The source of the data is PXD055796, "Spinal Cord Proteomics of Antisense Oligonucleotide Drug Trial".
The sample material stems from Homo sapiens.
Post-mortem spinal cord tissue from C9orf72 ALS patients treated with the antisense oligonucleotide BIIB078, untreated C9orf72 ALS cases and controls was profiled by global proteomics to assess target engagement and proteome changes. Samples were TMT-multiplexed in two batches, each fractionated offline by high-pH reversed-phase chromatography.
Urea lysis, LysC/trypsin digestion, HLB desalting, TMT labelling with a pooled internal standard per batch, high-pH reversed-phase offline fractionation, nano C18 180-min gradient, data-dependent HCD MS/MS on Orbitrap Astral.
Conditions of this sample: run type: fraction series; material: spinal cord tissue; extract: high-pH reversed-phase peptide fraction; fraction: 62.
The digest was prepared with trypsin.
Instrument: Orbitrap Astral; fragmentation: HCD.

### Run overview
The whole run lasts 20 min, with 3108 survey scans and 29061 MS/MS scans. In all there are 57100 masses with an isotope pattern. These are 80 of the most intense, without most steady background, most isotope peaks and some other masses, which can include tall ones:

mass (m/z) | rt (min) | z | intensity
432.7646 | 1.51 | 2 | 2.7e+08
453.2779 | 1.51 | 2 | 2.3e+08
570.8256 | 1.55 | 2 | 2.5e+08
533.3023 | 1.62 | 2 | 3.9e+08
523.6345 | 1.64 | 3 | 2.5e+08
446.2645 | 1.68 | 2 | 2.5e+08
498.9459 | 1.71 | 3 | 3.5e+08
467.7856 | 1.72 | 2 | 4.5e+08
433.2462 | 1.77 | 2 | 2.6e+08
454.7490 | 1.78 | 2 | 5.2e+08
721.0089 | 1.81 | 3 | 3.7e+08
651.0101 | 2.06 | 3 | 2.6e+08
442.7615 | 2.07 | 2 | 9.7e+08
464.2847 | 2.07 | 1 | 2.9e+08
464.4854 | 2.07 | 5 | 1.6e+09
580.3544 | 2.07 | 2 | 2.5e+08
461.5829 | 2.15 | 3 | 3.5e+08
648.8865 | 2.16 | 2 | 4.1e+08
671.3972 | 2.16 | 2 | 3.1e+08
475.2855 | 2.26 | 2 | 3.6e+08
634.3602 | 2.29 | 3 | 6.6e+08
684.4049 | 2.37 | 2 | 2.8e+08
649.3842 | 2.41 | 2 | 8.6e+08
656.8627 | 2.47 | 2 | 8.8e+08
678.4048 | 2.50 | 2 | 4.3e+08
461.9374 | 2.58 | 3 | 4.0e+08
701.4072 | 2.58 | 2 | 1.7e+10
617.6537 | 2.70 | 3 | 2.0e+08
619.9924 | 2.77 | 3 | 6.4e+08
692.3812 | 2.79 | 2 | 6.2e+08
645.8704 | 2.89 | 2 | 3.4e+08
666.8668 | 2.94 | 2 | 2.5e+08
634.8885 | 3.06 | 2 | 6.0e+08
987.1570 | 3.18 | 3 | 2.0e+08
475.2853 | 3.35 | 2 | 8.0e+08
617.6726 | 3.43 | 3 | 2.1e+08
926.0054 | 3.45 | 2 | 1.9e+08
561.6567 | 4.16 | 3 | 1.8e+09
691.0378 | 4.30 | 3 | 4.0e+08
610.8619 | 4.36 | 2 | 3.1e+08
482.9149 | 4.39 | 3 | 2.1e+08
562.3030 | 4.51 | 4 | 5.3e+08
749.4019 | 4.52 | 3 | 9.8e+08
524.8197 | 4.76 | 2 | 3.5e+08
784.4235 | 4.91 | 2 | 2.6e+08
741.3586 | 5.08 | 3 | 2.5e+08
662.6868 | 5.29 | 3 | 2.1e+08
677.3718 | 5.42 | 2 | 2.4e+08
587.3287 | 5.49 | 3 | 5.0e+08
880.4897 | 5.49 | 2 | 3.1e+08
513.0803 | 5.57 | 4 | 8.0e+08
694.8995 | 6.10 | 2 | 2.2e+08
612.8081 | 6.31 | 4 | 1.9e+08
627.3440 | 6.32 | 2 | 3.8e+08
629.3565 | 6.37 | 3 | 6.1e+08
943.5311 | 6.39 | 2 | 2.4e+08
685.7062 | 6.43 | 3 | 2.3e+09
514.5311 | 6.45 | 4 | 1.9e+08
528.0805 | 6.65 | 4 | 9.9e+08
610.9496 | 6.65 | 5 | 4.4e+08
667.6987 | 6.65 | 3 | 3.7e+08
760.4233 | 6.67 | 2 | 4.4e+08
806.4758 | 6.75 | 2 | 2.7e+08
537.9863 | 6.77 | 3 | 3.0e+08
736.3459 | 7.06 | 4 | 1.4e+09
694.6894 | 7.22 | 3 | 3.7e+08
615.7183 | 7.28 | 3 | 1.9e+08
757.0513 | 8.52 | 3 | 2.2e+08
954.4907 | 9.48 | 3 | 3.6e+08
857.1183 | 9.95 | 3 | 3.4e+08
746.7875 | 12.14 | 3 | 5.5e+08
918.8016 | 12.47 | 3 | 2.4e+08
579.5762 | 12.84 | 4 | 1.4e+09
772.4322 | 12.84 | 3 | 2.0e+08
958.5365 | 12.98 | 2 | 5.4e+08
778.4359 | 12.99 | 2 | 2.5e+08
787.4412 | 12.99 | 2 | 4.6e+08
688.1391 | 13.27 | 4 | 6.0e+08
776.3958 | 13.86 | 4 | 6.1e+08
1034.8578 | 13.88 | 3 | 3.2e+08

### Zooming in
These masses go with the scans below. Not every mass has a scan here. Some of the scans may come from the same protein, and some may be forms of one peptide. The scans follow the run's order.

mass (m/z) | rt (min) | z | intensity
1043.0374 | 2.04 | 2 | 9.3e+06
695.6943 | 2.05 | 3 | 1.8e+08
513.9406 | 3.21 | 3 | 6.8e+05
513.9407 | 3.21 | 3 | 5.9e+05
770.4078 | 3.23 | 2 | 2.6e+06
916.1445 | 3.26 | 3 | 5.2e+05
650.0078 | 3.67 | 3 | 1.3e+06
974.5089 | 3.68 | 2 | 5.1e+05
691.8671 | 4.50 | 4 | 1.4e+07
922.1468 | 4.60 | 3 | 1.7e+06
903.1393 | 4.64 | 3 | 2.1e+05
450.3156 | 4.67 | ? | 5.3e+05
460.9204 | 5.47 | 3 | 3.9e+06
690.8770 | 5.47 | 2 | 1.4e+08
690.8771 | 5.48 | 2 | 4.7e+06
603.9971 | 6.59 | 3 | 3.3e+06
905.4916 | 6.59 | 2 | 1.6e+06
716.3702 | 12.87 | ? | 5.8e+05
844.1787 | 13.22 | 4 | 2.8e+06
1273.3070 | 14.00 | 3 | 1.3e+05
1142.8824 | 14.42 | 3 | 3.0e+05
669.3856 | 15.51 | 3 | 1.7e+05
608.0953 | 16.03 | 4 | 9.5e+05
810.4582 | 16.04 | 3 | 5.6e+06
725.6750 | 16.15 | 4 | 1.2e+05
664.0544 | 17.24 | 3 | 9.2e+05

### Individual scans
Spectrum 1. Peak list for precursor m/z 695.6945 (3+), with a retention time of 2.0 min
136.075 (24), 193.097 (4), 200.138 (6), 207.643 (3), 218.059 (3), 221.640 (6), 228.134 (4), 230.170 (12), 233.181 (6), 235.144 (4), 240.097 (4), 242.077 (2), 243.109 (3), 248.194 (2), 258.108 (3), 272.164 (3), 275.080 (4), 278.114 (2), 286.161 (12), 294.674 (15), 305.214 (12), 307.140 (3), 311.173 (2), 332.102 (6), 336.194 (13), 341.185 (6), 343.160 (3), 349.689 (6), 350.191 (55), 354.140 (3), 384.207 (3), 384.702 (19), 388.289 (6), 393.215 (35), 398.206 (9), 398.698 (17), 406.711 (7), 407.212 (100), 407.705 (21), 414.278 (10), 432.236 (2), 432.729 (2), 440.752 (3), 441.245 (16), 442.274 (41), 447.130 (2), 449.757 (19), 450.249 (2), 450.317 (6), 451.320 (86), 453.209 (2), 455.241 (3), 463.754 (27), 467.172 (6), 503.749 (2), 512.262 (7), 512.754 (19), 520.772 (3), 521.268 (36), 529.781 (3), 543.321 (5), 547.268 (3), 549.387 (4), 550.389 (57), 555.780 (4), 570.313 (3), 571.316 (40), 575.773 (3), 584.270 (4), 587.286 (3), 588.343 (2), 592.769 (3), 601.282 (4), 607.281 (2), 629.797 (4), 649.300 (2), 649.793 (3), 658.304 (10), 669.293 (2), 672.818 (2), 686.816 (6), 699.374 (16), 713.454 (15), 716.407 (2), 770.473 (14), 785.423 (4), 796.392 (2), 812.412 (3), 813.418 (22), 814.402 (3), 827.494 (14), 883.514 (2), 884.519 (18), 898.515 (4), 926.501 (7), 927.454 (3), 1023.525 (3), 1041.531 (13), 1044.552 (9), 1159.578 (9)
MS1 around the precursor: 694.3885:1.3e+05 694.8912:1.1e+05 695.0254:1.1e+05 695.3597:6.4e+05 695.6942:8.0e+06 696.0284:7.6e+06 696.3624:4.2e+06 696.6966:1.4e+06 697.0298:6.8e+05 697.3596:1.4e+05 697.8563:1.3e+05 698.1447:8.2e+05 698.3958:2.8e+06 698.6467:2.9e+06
Annotated peaks:
451.320 → y(1)
550.389 → y(2)
713.454 → y(3)
770.473 → y(4)
827.494 → y(5)
884.519 → y(6)
1044.552 → y(7)
1159.578 → y(8)
442.274 → b(1)
221.640 → b(1)²⁺
571.316 → b(2)
286.161 → b(2)²⁺
699.374 → b(3)
350.191 → b(3)²⁺
813.418 → b(4)
407.212 → b(4)²⁺
926.501 → b(5)
463.754 → b(5)²⁺
1041.531 → b(6)
521.268 → b(6)²⁺
601.282 → b(7)²⁺
629.797 → b(8)²⁺
658.304 → b(9)²⁺
686.816 → b(10)²⁺
341.185 → b(3)-H2O²⁺
796.392 → b(4)-NH3
398.206 → b(4)-H2O²⁺
398.698 → b(4)-NH3²⁺
455.241 → b(5)-NH3²⁺
1023.525 → b(6)-H2O
512.262 → b(6)-H2O²⁺
512.754 → b(6)-NH3²⁺
592.769 → b(7)-NH3²⁺
649.300 → b(9)-H2O²⁺
649.793 → b(9)-NH3²⁺
414.278 → a(1)
543.321 → a(2)
785.423 → a(4)
200.138 → NI-CO internal
218.059 → C(cam)G internal
228.134 → NI internal
240.097 → EQ-H2O internal
243.109 → QN internal
258.108 → EQ internal
275.080 → C(cam)GG internal
278.114 → GGY internal
332.102 → C(cam)GGG internal
343.160 → NID internal
136.075 → Y immonium
305.214 → tag ion
Likeliest peptide: (tmtpro)-HEQNIDC(cam)GGGYVK(tmtpro) 99%
From: Calreticulin (CALR, P27797)

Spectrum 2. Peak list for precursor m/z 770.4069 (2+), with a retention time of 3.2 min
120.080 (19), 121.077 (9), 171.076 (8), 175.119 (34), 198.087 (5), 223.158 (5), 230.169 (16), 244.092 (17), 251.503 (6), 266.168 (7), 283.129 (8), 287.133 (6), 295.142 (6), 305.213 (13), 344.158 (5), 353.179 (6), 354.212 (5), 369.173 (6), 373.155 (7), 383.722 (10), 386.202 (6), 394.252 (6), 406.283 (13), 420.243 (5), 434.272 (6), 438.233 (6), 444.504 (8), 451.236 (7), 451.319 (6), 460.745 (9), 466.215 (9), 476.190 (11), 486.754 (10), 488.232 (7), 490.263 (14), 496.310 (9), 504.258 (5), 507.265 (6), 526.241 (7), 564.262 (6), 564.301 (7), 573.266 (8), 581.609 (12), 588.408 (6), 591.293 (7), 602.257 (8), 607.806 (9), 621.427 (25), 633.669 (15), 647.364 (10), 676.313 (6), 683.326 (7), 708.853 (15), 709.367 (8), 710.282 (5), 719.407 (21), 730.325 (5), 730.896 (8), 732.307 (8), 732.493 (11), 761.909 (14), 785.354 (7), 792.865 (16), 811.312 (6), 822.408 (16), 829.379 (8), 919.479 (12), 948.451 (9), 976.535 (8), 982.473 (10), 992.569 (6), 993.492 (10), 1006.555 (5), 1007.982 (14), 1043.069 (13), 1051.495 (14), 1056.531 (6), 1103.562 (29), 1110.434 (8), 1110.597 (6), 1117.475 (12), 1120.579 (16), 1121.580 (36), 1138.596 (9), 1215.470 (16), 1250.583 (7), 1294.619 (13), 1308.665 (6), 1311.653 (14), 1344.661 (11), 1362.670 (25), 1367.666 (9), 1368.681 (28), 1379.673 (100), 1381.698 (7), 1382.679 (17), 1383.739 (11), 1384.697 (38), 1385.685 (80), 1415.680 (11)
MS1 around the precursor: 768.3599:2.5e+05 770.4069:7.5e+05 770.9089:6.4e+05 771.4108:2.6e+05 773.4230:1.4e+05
Annotated peaks:
175.119 → y(1)
822.408 → y(7)
1120.579 → y(10)
420.243 → b(1)
647.364 → b(3)
919.479 → b(6)
287.133 → y(2)-NH3
386.202 → y(3)-NH3
1103.562 → y(10)-NH3
761.909 → p-NH3²⁺
120.080 → F immonium
305.213 → tag ion
Likeliest peptide: (tmtpro)-DQVANSAFVER 90%
From: Heat shock protein HSP 90-alpha (HSP90AA1, P07900)

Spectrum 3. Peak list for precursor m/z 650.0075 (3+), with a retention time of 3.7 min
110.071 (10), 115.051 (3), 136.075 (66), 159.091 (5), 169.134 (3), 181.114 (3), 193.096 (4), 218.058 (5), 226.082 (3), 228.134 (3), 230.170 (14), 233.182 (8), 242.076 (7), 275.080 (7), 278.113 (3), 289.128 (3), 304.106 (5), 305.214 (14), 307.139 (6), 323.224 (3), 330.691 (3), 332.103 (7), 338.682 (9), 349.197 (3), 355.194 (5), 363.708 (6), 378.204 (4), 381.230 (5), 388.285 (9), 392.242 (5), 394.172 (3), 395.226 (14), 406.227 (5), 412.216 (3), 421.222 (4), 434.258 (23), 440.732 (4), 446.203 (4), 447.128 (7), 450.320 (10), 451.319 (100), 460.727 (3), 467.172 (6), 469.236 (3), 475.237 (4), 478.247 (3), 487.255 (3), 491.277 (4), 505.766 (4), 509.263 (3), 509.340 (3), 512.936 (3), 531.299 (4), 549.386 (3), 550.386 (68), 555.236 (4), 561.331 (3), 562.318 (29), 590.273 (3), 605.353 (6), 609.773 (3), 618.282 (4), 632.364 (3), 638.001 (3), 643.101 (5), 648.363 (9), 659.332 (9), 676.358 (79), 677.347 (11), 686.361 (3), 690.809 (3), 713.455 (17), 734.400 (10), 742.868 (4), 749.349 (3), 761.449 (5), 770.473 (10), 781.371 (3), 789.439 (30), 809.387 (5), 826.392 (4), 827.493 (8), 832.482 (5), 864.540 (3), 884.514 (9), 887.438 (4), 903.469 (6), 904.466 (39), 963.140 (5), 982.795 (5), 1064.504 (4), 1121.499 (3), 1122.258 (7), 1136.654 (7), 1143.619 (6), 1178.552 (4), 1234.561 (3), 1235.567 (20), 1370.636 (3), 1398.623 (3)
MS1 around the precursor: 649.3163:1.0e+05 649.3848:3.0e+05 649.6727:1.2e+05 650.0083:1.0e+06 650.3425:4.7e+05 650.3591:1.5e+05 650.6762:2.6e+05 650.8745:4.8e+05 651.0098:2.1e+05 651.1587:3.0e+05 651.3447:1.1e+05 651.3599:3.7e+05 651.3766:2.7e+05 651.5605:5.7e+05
Against scan 1, this peptide measures about 137.06 Da lighter. The peaks in common include scan 1's y(1), y(2), y(3), y(4), y(5) and y(6). Shifted by that mass: scan 1's b(2) to 434.258 (b(1) here), b(3) to 562.318 (b(2) here), b(4) to 676.358 (b(3) here), b(5) to 789.439 (b(4) here), b(6) to 904.466 (b(5) here).
Annotated peaks:
451.319 → y(1)
550.386 → y(2)
713.455 → y(3)
770.473 → y(4)
827.493 → y(5)
884.514 → y(6)
434.258 → b(1)
562.318 → b(2)
676.358 → b(3)
789.439 → b(4)
904.466 → b(5)
1064.504 → b(6)
1178.552 → b(8)
1235.567 → b(9)
1398.623 → b(10)
659.332 → b(3)-NH3
887.438 → b(5)-NH3
648.363 → a(3)
761.449 → a(4)
1370.636 → a(10)
115.051 → GG internal
218.058 → C(cam)G internal
228.134 → NI internal
275.080 → C(cam)GG internal
278.113 → GGY internal
332.103 → C(cam)GGG internal
136.075 → Y immonium
305.214 → tag ion
Likeliest peptide: (tmtpro)-EQNIDC(cam)GGGYVK(tmtpro) 99%
From: Calreticulin (CALR, P27797)

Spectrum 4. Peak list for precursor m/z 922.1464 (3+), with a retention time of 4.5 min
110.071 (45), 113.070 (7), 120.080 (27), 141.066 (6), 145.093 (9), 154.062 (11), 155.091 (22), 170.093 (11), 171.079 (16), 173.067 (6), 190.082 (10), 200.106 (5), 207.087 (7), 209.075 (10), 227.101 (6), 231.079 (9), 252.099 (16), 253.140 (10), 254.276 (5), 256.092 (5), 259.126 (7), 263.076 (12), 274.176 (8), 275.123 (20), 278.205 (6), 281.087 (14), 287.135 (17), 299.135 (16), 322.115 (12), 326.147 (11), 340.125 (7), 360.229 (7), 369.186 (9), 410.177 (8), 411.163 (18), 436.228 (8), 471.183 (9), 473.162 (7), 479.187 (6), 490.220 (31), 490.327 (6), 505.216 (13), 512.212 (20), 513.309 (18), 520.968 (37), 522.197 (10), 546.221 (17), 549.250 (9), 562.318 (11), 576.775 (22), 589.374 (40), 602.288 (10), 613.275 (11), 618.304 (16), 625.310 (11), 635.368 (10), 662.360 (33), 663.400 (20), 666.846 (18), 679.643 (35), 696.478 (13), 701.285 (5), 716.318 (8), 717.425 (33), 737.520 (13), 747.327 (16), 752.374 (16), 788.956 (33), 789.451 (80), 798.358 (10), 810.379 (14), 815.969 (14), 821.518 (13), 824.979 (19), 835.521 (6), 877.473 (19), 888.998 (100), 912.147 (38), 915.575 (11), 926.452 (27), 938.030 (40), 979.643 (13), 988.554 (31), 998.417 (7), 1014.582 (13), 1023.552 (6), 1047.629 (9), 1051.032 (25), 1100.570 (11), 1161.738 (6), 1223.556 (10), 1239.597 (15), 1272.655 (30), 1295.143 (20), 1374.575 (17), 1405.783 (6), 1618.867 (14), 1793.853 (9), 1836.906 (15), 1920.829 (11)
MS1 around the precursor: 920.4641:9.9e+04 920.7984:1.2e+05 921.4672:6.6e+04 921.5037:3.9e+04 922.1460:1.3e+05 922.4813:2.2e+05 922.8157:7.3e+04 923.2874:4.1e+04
Annotated peaks:
190.082 → y(2)
701.285 → y(7)
737.520 → b(1)
979.643 → b(3)
490.327 → b(3)²⁺
717.425 → b(7)²⁺
789.451 → b(9)²⁺
824.979 → b(10)²⁺
888.998 → b(11)²⁺
546.221 → y(6)-H2O
815.969 → b(10)-H2O²⁺
1023.552 → b(14)-H2O²⁺
287.135 → SAQ internal
322.115 → SHD-H2O internal
326.147 → TSH internal
340.125 → SHD internal
411.163 → SHDA internal
110.071 → H immonium
Likeliest peptide: (tmtpro)-K(tmtpro)IEPELDGSAQVTSHDASTNG 55%; alternatively something unlisted 45%
From: Glucose-6-phosphate isomerase (GPI, P06744), if the peptide is right

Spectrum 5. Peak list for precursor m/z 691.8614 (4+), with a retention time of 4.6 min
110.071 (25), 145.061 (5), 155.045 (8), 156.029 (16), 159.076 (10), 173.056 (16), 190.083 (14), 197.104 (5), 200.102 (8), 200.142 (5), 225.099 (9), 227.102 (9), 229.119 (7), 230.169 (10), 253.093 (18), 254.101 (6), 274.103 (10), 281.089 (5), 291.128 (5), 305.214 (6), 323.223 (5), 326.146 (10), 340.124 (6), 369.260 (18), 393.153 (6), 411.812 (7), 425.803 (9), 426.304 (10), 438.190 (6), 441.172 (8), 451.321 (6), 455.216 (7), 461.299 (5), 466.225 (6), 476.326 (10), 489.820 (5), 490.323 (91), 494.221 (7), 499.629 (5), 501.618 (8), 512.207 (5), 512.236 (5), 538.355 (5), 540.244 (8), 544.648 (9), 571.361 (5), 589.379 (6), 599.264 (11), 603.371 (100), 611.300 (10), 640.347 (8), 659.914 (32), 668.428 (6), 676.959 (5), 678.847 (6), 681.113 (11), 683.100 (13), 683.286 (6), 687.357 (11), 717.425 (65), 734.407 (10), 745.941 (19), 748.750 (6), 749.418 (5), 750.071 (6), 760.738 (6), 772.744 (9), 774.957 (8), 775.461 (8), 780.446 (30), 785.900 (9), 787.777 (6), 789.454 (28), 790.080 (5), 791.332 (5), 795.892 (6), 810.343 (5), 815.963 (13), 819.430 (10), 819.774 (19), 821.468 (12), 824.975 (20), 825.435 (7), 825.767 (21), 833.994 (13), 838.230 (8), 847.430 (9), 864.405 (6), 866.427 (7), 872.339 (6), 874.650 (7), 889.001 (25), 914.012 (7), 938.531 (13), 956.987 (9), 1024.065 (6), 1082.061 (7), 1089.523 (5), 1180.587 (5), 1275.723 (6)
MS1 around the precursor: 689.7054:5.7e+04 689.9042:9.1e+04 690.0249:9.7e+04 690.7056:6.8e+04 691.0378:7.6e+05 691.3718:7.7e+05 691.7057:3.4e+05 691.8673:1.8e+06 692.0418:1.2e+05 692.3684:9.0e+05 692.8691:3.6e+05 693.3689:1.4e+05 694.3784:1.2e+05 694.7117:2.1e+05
Annotated peaks:
190.083 → y(2)
291.128 → y(3)
369.260 → b(1)²⁺
425.803 → b(2)²⁺
490.323 → b(3)²⁺
603.371 → b(5)²⁺
659.914 → b(6)²⁺
717.425 → b(7)²⁺
745.941 → b(8)²⁺
789.454 → b(9)²⁺
824.975 → b(10)²⁺
889.001 → b(11)²⁺
938.531 → b(12)²⁺
734.407 → b(15)³⁺
772.744 → b(16)³⁺
825.435 → b(18)³⁺
173.056 → y(2)-NH3
274.103 → y(3)-NH3
872.339 → y(9)-NH3
780.446 → b(9)-H2O²⁺
815.963 → b(10)-H2O²⁺
1024.065 → b(14)-NH3²⁺
687.357 → p-H2O⁴⁺
145.061 → GS internal
159.076 → SA internal
197.104 → SH-CO internal
200.102 → AQ internal
225.099 → SH internal
227.102 → EP internal
229.119 → LD internal
253.093 → HD internal
326.146 → TSH internal
340.124 → SHD internal
441.172 → TSHD internal
455.216 → PELD internal
512.236 → PELDG internal
599.264 → PELDGS internal
110.071 → H immonium
305.214 → tag ion
Likeliest peptide: (tmtpro)-K(tmtpro)IEPELDGSAQVTSHDASTNG 99%
From: Glucose-6-phosphate isomerase (GPI, P06744)

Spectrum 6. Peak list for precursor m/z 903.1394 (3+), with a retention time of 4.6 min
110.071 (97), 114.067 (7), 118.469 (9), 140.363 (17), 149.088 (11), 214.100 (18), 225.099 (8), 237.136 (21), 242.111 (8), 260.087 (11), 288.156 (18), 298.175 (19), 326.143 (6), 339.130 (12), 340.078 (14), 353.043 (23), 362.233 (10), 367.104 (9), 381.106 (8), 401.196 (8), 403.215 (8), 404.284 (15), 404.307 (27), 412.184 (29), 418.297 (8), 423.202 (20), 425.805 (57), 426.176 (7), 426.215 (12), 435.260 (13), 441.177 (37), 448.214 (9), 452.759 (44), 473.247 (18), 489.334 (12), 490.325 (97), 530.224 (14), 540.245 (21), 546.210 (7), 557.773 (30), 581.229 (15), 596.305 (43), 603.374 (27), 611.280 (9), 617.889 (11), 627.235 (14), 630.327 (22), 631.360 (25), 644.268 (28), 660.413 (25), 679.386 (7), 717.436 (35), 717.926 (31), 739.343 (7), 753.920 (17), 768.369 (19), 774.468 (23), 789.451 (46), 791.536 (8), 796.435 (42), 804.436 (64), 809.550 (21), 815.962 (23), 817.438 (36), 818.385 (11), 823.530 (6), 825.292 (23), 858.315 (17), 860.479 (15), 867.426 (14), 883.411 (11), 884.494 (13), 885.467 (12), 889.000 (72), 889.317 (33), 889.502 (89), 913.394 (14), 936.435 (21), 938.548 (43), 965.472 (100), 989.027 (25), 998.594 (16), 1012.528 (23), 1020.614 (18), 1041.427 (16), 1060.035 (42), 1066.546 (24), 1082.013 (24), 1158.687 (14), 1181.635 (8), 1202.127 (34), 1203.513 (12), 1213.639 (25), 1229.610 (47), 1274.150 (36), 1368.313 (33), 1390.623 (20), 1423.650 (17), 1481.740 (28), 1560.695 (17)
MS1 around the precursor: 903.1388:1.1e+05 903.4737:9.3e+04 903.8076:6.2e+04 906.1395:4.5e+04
Relative to scan 5, this peptide measures about 57.02 Da lighter. The peaks in common include that scan's b(2)²⁺, b(3)²⁺, b(5)²⁺, b(7)²⁺, b(9)²⁺, b(11)²⁺ and b(12)²⁺.
Annotated peaks:
644.268 → y(6)
425.805 → b(2)²⁺
490.325 → b(3)²⁺
603.374 → b(5)²⁺
717.436 → b(7)²⁺
789.451 → b(9)²⁺
889.000 → b(11)²⁺
938.548 → b(12)²⁺
627.235 → y(6)-NH3
913.394 → y(9)-H2O
815.962 → b(10)-H2O²⁺
260.087 → DGS internal
288.156 → VTS internal
441.177 → TSHD internal
110.071 → H immonium
889.502 → b(11)²⁺ 13C
Likeliest peptide: (tmtpro)-K(tmtpro)IEPELDGSAQVTSHDASTN 70%; alternatively something unlisted 30%
From: Glucose-6-phosphate isomerase (GPI, P06744), if the peptide is right

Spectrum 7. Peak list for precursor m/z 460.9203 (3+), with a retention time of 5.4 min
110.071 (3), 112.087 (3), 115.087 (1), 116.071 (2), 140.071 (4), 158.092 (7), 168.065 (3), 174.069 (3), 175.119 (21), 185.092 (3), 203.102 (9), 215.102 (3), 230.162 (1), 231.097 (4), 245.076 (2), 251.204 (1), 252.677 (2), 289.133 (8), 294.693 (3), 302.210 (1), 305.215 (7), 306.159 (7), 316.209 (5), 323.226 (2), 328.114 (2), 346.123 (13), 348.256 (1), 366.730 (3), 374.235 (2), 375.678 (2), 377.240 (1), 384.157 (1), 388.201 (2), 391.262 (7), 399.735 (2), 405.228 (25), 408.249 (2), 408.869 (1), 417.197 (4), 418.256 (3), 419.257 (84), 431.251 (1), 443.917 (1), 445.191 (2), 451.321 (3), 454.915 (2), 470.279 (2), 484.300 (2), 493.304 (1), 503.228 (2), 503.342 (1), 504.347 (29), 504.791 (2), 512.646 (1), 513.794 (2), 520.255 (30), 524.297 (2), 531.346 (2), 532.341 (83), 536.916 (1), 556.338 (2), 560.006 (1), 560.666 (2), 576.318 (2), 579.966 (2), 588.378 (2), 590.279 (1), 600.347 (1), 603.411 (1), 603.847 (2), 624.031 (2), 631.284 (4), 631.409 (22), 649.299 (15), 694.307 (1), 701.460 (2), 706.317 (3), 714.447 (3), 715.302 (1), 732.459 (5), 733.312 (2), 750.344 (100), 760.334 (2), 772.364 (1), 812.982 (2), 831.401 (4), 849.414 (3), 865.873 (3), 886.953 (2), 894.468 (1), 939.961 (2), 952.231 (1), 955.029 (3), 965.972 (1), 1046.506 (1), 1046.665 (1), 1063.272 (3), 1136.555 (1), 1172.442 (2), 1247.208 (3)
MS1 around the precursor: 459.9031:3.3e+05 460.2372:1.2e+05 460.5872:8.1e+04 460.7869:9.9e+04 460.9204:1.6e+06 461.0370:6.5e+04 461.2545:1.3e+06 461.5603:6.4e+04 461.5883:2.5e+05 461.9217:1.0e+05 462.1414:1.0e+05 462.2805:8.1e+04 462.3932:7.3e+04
Annotated peaks:
175.119 → y(1)
306.159 → y(2)
405.228 → y(3)
520.255 → y(4)
649.299 → y(5)
750.344 → y(6)
375.678 → y(6)²⁺
849.414 → y(7)
419.257 → b(1)
532.341 → b(2)
631.409 → b(3)
732.459 → b(4)
158.092 → y(1)-NH3
289.133 → y(2)-NH3
388.201 → y(3)-NH3
503.228 → y(4)-NH3
631.284 → y(5)-H2O
733.312 → y(6)-NH3
831.401 → y(7)-H2O
714.447 → b(4)-H2O
391.262 → a(1)
504.347 → a(2)
603.411 → a(3)
454.915 → p-H2O³⁺
203.102 → TE-CO internal
215.102 → DV internal
231.097 → TE internal
245.076 → ED internal
328.114 → TED-H2O internal
346.123 → TED internal
445.191 → VTED internal
112.087 → R-NH3 immonium
305.215 → tag ion
Likeliest peptide: (tmtpro)-NLVTEDVMR 99%
From: Glucose-6-phosphate isomerase (GPI, P06744)

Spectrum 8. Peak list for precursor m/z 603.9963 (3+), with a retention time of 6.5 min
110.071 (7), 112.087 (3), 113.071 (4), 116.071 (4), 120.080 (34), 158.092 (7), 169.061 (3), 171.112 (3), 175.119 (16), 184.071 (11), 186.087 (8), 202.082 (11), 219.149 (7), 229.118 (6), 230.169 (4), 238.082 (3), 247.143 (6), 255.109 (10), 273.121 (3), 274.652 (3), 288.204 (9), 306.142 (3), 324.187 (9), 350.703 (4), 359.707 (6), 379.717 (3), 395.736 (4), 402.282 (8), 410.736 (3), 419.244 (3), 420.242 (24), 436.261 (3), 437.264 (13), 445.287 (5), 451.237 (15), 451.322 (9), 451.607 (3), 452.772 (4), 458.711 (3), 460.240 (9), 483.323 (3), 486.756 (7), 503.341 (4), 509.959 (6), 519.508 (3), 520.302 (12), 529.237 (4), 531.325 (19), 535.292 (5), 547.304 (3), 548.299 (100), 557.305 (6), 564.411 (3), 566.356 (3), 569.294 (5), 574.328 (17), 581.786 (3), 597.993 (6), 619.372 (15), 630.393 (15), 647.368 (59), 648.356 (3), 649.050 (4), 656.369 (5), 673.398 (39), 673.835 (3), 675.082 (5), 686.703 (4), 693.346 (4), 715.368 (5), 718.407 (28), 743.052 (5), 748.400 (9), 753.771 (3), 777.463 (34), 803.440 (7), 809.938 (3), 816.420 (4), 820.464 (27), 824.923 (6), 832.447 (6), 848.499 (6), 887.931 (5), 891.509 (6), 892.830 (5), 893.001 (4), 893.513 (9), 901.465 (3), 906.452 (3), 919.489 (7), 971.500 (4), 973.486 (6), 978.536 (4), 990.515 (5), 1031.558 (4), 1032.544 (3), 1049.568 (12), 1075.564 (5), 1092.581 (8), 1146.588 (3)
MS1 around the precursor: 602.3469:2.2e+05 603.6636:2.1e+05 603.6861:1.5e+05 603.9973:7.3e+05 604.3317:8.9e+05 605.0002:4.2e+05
Against scan 2, this peptide measures about 270.17 Da heavier. Shared peaks include that scan's b(1), b(3), b(6) and y(1). Moved by the same mass: scan 2's y(7) to 1092.581 (y(9) here).
Annotated peaks:
175.119 → y(1)
288.204 → y(2)
445.287 → y(3)
574.328 → y(4)
673.398 → y(5)
820.464 → y(6)
410.736 → y(6)²⁺
891.509 → y(7)
978.536 → y(8)
1092.581 → y(9)
420.242 → b(1)
548.299 → b(2)
647.368 → b(3)
718.407 → b(4)
832.447 → b(5)
919.489 → b(6)
990.515 → b(7)
158.092 → y(1)-NH3
557.305 → y(4)-NH3
656.369 → y(5)-NH3
803.440 → y(6)-NH3
1075.564 → y(9)-NH3
1146.588 → y(10)-NH3
901.465 → b(6)-H2O
973.486 → b(7)-NH3
520.302 → a(2)
619.372 → a(3)
597.993 → p-H2O³⁺
171.112 → VA internal
184.071 → NS-H2O internal
186.087 → AN internal
202.082 → NS internal
219.149 → FV-CO internal
229.118 → VE internal
247.143 → FV internal
255.109 → ANS-H2O internal
273.121 → ANS internal
306.142 → SAF internal
112.087 → R-NH3 immonium
120.080 → F immonium
Likeliest peptide: (tmtpro)-DQVANSAFVER(cit)LR 90%
From: Heat shock protein HSP 90-alpha (HSP90AA1, P07900)

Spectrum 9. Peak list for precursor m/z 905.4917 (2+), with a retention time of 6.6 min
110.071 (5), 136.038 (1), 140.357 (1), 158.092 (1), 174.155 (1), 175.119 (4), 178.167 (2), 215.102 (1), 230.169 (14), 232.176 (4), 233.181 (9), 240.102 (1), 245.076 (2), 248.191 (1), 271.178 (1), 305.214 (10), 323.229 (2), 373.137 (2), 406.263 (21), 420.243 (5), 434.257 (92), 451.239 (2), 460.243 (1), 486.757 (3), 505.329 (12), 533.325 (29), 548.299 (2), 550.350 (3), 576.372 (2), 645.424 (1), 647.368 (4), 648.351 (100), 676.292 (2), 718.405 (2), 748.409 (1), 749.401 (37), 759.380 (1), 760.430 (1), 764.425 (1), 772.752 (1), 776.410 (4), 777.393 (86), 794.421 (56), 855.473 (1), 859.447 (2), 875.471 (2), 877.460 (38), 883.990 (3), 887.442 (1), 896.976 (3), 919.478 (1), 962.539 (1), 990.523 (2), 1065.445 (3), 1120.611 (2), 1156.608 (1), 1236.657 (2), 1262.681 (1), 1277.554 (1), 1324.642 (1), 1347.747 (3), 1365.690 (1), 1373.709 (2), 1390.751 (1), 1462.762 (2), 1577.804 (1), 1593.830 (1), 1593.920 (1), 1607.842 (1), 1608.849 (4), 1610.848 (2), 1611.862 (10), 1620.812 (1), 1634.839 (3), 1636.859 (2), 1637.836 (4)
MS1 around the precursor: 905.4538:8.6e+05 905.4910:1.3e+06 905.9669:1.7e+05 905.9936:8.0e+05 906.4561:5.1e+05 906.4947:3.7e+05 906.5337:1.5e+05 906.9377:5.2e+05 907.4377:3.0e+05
The same neutral mass and time as scan 8, whose b(2), b(3), b(4), b(6) and b(7) are here too. So this is probably the same peptide, although on its own this scan gives no match.
Annotated peaks: nothing assigned
Likeliest peptide: no reliable match

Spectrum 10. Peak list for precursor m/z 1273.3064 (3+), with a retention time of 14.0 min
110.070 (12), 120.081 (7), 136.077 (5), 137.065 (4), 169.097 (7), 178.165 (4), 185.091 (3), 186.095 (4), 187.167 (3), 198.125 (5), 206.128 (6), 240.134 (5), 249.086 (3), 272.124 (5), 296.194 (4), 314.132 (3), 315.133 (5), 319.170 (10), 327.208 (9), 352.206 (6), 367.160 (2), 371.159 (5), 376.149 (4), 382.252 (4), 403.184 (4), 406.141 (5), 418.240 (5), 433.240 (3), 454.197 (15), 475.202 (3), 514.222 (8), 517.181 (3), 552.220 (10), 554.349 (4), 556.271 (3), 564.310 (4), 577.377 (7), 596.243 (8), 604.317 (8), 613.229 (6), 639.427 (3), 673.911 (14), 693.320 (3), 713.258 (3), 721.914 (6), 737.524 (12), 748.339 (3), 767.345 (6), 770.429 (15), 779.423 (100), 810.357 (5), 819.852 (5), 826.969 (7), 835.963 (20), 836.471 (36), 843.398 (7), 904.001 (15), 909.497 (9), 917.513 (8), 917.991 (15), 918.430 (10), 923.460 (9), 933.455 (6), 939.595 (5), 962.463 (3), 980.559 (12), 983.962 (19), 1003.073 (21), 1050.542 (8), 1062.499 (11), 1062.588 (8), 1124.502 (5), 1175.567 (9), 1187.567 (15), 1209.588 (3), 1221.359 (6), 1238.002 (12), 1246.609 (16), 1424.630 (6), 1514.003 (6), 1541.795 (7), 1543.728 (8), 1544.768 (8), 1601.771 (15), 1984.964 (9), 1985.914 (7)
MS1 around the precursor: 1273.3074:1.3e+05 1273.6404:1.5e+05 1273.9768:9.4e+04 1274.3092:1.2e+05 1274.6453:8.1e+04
Annotated peaks:
319.170 → y(3)
418.240 → y(4)
604.317 → y(5)
933.455 → y(8)
1062.499 → y(9)
1175.567 → y(10)
1246.609 → y(11)
1543.728 → y(14)
1984.964 → y(19)
737.524 → b(1)
721.914 → b(7)²⁺
779.423 → b(8)²⁺
835.963 → b(9)²⁺
917.513 → b(10)²⁺
983.962 → y(19)-H2O²⁺
770.429 → b(8)-H2O²⁺
826.969 → b(9)-H2O²⁺
272.124 → EAA internal
376.149 → YPD internal
120.081 → F immonium
136.077 → Y immonium
836.471 → b(9)²⁺ 13C
Likeliest peptide: (tmtpro)-K(tmtpro)SDLFQDDLYPDTAGPEAALEAEEWVSGR 90%
From: Coronin-1B (CORO1B, Q9BR76)

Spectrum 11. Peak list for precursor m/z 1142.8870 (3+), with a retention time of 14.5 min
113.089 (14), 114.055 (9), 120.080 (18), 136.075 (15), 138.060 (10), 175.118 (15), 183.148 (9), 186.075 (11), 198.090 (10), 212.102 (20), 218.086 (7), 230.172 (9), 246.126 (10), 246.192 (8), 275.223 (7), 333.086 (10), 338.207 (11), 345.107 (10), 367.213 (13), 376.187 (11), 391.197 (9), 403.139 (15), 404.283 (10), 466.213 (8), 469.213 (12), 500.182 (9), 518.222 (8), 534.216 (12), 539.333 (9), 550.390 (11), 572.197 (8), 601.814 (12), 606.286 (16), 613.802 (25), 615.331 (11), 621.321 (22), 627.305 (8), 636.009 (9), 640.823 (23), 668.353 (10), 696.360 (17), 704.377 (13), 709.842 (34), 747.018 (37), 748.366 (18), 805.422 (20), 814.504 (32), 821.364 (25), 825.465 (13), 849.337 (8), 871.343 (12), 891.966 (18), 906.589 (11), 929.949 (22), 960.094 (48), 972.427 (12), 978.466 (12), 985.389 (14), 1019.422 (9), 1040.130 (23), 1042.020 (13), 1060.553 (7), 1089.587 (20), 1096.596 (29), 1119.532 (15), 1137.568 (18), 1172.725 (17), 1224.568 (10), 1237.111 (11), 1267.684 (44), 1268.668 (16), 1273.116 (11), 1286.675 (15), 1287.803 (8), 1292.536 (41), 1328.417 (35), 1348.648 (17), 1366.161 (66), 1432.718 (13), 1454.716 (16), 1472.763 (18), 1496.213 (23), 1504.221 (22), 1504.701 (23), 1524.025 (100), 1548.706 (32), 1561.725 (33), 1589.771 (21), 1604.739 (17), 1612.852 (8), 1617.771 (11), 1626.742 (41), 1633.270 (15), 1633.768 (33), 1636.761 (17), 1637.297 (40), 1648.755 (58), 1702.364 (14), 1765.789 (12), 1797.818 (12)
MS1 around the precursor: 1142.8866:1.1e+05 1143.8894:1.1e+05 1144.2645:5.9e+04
Annotated peaks:
175.118 → y(1)
1060.553 → y(9)
1286.675 → y(11)
1472.763 → y(12)
1042.020 → y(17)²⁺
1366.161 → y(22)²⁺
1504.221 → y(24)²⁺
696.360 → b(3)
1119.532 → b(15)²⁺
1626.742 → b(24)²⁺
1268.668 → y(11)-H2O
1454.716 → y(12)-H2O
1617.771 → b(24)-H2O²⁺
668.353 → a(3)
120.080 → F immonium
136.075 → Y immonium
Likeliest peptide: (tmtpro)-DFEVC(cam)YPEEPLRDWPEISLLTENDR 90%
From: Inactive ubiquitin thioesterase OTULINL (OTULINL, Q9NUU6)

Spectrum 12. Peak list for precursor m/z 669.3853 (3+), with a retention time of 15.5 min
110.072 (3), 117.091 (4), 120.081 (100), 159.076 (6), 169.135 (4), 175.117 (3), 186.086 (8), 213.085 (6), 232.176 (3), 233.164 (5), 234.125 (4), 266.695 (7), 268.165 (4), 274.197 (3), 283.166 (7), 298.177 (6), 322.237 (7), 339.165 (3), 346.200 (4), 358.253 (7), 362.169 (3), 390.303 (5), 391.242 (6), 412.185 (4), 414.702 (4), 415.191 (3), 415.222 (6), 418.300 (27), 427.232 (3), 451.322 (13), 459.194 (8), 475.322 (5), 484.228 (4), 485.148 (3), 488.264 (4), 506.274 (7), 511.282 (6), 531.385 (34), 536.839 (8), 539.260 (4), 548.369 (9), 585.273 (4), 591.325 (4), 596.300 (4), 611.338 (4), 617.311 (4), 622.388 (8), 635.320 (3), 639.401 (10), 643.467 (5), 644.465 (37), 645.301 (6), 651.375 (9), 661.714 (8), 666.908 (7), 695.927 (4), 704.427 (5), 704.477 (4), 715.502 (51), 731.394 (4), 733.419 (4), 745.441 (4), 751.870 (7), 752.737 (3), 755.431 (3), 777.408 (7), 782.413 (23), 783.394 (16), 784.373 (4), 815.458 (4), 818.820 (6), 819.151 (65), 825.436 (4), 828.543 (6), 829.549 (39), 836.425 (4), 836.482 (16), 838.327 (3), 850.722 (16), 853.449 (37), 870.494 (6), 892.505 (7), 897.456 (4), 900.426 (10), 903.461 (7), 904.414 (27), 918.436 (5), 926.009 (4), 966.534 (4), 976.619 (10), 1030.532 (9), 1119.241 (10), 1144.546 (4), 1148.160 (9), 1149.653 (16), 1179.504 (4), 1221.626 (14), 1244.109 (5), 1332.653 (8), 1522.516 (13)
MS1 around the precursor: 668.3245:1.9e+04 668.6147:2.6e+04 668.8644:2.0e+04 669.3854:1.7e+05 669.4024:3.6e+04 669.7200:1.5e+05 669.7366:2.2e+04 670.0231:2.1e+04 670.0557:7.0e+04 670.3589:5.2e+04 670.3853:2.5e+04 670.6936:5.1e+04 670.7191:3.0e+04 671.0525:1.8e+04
Annotated peaks:
175.117 → y(1)
506.274 → y(4)
635.320 → y(5)
1030.532 → y(9)
418.300 → b(1)
531.385 → b(2)
644.465 → b(3)
715.502 → b(4)
829.549 → b(5)
976.619 → b(6)
488.264 → y(4)-H2O
617.311 → y(5)-H2O
782.413 → y(7)-CH4SO
414.702 → y(7)-H2O²⁺
415.191 → y(7)-NH3²⁺
853.449 → y(8)-CH4SO
900.426 → y(8)-NH3
966.534 → y(9)-CH4SO
390.303 → a(1)
412.185 → AQT(-h2o)E internal
120.081 → F immonium
Likeliest peptide: (tmtpro)-ILLANFLAQT(-h2o)EALM(ox)R 80%; alternatively (tmtpro)-ILLANFLAQTE(-h2o)ALM(ox)R 10%; alternatively something unlisted 10%
Too few site-determining ions to place the modification firmly.
From: Glucose-6-phosphate isomerase (GPI, P06744)

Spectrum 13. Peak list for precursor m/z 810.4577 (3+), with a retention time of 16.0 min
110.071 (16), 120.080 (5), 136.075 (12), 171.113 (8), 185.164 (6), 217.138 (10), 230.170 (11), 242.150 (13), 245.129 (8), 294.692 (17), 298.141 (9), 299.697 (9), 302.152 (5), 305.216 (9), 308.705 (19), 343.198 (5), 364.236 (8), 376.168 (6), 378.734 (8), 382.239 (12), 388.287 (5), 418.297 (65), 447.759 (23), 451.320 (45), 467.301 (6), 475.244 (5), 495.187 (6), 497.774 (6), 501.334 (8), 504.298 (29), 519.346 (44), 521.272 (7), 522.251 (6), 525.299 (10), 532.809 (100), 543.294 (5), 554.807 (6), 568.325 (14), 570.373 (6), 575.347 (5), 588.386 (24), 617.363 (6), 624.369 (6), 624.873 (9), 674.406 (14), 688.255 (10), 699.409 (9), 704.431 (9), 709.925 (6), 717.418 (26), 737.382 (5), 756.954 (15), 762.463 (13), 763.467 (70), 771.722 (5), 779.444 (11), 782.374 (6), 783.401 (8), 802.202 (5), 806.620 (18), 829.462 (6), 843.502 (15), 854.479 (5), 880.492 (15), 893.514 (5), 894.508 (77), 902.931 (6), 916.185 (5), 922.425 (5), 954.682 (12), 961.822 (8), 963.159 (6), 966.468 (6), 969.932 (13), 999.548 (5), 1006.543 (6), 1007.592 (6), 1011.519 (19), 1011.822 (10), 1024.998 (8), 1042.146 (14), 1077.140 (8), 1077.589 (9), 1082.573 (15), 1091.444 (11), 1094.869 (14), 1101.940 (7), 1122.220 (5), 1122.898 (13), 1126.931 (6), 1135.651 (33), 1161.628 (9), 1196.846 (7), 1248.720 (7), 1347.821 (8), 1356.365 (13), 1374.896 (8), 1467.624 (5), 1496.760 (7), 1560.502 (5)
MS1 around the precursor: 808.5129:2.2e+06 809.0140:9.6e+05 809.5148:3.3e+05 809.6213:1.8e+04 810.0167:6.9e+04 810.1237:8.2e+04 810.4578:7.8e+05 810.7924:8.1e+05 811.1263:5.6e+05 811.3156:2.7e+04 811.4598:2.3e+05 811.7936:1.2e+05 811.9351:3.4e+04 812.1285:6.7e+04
Annotated peaks:
451.320 → y(1)
588.386 → y(2)
294.692 → y(2)²⁺
717.418 → y(3)
880.492 → y(4)
1011.519 → y(5)
1082.573 → y(6)
1006.543 → y(15)²⁺
418.297 → b(1)
519.346 → b(2)
763.467 → b(4)
894.508 → b(5)
1007.592 → b(6)
1135.651 → b(8)
1248.720 → b(9)
1347.821 → b(10)
699.409 → y(3)-H2O
501.334 → b(2)-H2O
171.113 → LG internal
242.150 → LGA internal
245.129 → PF internal
302.152 → MLG internal
376.168 → PFM internal
495.187 → AMYE internal
110.071 → H immonium
120.080 → F immonium
136.075 → Y immonium
305.216 → tag ion
Likeliest peptide: (tmtpro)-LTPFMLGALVAMYEHK(tmtpro) 99%
From: Glucose-6-phosphate isomerase (GPI, P06744)

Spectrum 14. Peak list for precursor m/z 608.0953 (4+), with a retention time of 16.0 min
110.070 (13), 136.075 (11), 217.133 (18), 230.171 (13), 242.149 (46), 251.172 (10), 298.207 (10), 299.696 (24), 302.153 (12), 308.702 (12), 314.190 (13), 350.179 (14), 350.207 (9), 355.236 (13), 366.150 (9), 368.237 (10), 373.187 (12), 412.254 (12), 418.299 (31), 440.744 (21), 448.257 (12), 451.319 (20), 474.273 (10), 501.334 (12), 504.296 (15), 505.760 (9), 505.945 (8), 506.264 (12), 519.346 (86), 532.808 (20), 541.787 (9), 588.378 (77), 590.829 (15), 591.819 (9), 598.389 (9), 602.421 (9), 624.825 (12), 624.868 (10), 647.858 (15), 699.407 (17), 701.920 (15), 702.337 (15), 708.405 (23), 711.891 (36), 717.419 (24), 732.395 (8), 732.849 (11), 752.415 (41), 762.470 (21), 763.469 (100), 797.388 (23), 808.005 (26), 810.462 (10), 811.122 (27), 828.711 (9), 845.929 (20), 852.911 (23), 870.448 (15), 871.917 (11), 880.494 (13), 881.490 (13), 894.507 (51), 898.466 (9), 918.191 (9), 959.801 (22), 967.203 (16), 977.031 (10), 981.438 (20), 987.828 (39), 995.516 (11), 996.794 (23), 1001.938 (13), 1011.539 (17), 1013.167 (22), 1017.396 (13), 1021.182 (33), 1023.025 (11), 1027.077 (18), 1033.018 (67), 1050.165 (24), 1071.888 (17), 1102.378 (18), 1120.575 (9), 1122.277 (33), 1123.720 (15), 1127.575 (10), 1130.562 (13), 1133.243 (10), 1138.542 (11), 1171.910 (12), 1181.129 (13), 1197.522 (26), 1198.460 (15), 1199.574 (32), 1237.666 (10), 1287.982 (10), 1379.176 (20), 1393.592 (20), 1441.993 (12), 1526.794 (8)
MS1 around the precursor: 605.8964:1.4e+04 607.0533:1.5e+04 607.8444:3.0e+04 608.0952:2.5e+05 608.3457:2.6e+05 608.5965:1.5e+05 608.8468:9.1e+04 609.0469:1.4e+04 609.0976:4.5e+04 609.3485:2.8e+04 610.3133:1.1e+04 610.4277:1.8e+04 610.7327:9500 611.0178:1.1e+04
Same neutral mass as scan 13, at another charge and at about the same time. Recurring here: scan 13's b(2), b(4), b(5), y(1), y(2), y(3), y(4) and y(5).
Annotated peaks:
451.319 → y(1)
588.378 → y(2)
717.419 → y(3)
880.494 → y(4)
440.744 → y(4)²⁺
1011.539 → y(5)
506.264 → y(5)²⁺
541.787 → y(6)²⁺
647.858 → y(8)²⁺
711.891 → y(10)²⁺
418.299 → b(1)
519.346 → b(2)
763.469 → b(4)
894.507 → b(5)
699.407 → y(3)-H2O
350.207 → y(3)-H2O²⁺
501.334 → b(2)-H2O
598.389 → b(3)-H2O
810.462 → p³⁺
242.149 → LGA internal
302.153 → MLG internal
355.236 → LGAL internal
366.150 → AMY internal
110.070 → H immonium
136.075 → Y immonium
881.490 → y(4) 13C
Likeliest peptide: (tmtpro)-LTPFMLGALVAMYEHK(tmtpro) 99%
From: Glucose-6-phosphate isomerase (GPI, P06744)

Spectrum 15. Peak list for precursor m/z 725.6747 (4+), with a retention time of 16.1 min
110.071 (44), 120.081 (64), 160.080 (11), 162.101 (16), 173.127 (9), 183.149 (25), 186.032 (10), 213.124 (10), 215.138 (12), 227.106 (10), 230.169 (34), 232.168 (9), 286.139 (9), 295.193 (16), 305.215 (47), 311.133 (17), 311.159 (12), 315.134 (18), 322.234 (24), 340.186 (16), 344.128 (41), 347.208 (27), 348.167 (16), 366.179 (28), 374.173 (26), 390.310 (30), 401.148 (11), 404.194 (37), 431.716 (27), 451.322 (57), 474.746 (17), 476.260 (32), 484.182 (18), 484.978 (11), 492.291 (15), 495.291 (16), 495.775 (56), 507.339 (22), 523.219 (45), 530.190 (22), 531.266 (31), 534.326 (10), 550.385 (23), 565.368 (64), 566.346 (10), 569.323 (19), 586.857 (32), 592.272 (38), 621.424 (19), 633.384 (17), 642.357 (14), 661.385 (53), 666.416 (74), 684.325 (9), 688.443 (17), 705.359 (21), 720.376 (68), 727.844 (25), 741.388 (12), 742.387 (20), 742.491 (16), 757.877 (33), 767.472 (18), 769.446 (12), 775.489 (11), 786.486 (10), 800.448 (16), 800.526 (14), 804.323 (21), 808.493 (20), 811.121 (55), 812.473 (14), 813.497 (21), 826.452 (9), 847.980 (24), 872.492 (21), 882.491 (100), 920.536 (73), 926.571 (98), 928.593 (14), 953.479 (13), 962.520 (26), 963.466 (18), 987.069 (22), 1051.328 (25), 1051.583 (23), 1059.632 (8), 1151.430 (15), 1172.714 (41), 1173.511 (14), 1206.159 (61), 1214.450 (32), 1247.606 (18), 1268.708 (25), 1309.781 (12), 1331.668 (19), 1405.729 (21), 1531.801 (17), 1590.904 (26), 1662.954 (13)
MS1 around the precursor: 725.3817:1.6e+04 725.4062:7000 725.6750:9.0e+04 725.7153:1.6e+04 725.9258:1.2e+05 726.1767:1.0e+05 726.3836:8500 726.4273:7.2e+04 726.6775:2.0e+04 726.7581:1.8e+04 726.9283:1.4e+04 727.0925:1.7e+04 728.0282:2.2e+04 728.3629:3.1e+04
Annotated peaks:
451.322 → y(1)
550.385 → y(2)
800.526 → y(4)
928.593 → y(5)
1059.632 → y(6)
1172.714 → y(7)
586.857 → y(7)²⁺
1309.781 → y(8)
769.446 → y(10)²⁺
882.491 → y(12)²⁺
565.368 → b(2)
666.416 → b(3)
813.497 → b(4)
926.571 → b(5)
1590.904 → b(11)
390.310 → a(1)
340.186 → LPE internal
366.179 → IDH internal
592.272 → PEIDH internal
705.359 → PEIDHI internal
110.071 → H immonium
120.081 → F immonium
305.215 → tag ion
Likeliest peptide: (tmtpro)-LFTFLPLPEIDHIMQLHVK(tmtpro) 99%
From: Tyrosine--tRNA ligase, mitochondrial (YARS2, Q9Y2Z4)

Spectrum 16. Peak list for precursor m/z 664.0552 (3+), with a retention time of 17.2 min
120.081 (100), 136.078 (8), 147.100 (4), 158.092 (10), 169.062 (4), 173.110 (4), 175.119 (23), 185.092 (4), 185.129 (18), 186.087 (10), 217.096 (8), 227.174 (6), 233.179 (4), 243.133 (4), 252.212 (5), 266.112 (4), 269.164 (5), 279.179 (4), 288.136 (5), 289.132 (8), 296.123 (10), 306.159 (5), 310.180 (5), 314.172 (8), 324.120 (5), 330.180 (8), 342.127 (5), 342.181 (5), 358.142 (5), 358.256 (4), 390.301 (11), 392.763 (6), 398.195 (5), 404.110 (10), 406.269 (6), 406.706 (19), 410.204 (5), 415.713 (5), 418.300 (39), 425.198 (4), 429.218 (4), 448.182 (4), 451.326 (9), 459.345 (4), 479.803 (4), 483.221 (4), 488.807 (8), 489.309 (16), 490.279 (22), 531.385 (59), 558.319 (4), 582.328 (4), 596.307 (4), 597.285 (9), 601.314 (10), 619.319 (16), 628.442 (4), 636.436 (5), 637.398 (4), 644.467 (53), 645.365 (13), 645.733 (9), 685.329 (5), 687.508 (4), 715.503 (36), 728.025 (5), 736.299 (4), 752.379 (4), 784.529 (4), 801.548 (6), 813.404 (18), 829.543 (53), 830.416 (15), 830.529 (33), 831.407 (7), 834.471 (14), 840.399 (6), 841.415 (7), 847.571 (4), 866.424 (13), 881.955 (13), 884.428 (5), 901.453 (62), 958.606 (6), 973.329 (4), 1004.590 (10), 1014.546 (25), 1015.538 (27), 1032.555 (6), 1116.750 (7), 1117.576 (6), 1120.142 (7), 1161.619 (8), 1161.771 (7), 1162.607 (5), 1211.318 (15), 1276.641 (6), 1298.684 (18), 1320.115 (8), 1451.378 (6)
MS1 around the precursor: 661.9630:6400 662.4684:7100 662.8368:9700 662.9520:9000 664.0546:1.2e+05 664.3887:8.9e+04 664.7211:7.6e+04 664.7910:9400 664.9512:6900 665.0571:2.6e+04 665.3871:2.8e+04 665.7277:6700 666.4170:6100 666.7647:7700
Annotated peaks:
175.119 → y(1)
306.159 → y(2)
490.279 → y(4)
619.319 → y(5)
830.416 → y(7)
415.713 → y(7)²⁺
901.453 → y(8)
1014.546 → y(9)
1161.619 → y(10)
418.300 → b(1)
531.385 → b(2)
644.467 → b(3)
715.503 → b(4)
829.543 → b(5)
158.092 → y(1)-NH3
289.132 → y(2)-NH3
601.314 → y(5)-H2O
685.329 → y(6)-NH3
406.706 → y(7)-H2O²⁺
884.428 → y(8)-NH3
958.606 → b(6)-H2O
390.301 → a(1)
687.508 → a(4)
801.548 → a(5)
185.129 → LA internal
186.087 → AN internal
227.174 → LL internal
314.172 → EAL internal
120.081 → F immonium
Likeliest peptide: (tmtpro)-ILLANFLAQT(-h2o)EALMR 85%; alternatively something unlisted 15%
From: Glucose-6-phosphate isomerase (GPI, P06744)

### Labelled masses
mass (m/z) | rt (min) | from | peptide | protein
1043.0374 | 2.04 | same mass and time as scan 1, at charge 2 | (tmtpro)-HEQNIDC(cam)GGGYVK(tmtpro) | CALR
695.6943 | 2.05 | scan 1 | (tmtpro)-HEQNIDC(cam)GGGYVK(tmtpro) | CALR
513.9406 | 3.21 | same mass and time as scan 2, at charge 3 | (tmtpro)-DQVANSAFVER | HSP90AA1
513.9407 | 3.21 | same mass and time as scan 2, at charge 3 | (tmtpro)-DQVANSAFVER | HSP90AA1
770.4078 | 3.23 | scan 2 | (tmtpro)-DQVANSAFVER | HSP90AA1
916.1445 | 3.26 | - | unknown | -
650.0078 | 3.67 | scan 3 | (tmtpro)-EQNIDC(cam)GGGYVK(tmtpro) | CALR
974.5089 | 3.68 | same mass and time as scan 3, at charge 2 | (tmtpro)-EQNIDC(cam)GGGYVK(tmtpro) | CALR
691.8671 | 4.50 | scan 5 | (tmtpro)-K(tmtpro)IEPELDGSAQVTSHDASTNG | GPI
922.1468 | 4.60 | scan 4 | (tmtpro)-K(tmtpro)IEPELDGSAQVTSHDASTNG (uncertain) | GPI, if the peptide is right
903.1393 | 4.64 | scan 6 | (tmtpro)-K(tmtpro)IEPELDGSAQVTSHDASTN (uncertain) | GPI, if the peptide is right
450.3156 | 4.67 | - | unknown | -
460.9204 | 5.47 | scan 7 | (tmtpro)-NLVTEDVMR | GPI
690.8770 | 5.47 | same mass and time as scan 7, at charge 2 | (tmtpro)-NLVTEDVMR | GPI
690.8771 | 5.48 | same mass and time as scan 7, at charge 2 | (tmtpro)-NLVTEDVMR | GPI
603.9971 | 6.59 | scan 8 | (tmtpro)-DQVANSAFVER(cit)LR | HSP90AA1
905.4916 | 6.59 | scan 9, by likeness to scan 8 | (tmtpro)-DQVANSAFVER(cit)LR | HSP90AA1
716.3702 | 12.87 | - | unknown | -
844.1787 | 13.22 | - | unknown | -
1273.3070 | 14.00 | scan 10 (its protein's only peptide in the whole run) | (tmtpro)-K(tmtpro)SDLFQDDLYPDTAGPEAALEAEEWVSGR | CORO1B (rests on one peptide)
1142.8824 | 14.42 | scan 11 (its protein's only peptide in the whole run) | (tmtpro)-DFEVC(cam)YPEEPLRDWPEISLLTENDR | OTULINL (rests on one peptide)
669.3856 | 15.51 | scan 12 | (tmtpro)-ILLANFLAQT(-h2o)EALM(ox)R (site uncertain) | GPI
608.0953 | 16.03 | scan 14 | (tmtpro)-LTPFMLGALVAMYEHK(tmtpro) | GPI
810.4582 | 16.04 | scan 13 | (tmtpro)-LTPFMLGALVAMYEHK(tmtpro) | GPI
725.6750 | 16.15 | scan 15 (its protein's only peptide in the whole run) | (tmtpro)-LFTFLPLPEIDHIMQLHVK(tmtpro) | YARS2 (rests on one peptide)
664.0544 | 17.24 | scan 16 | (tmtpro)-ILLANFLAQT(-h2o)EALMR | GPI

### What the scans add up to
- Scans 1 and 3: 2 peptides of Calreticulin (CALR, P27797). These scans cover residues 99-111 of its 417 residues.
- Scans 2 and 8: 2 peptides of Heat shock protein HSP 90-alpha (HSP90AA1, P07900). These scans cover residues 500-512 of its 732 residues.
- Scans 5, 7, 12, 13, 14 and 16: 4 peptides of Glucose-6-phosphate isomerase (GPI, P06744). These scans cover residues 58-66, 424-438, 482-497 and 524-544 of its 558 residues. Scans 4 and 6 may belong here too.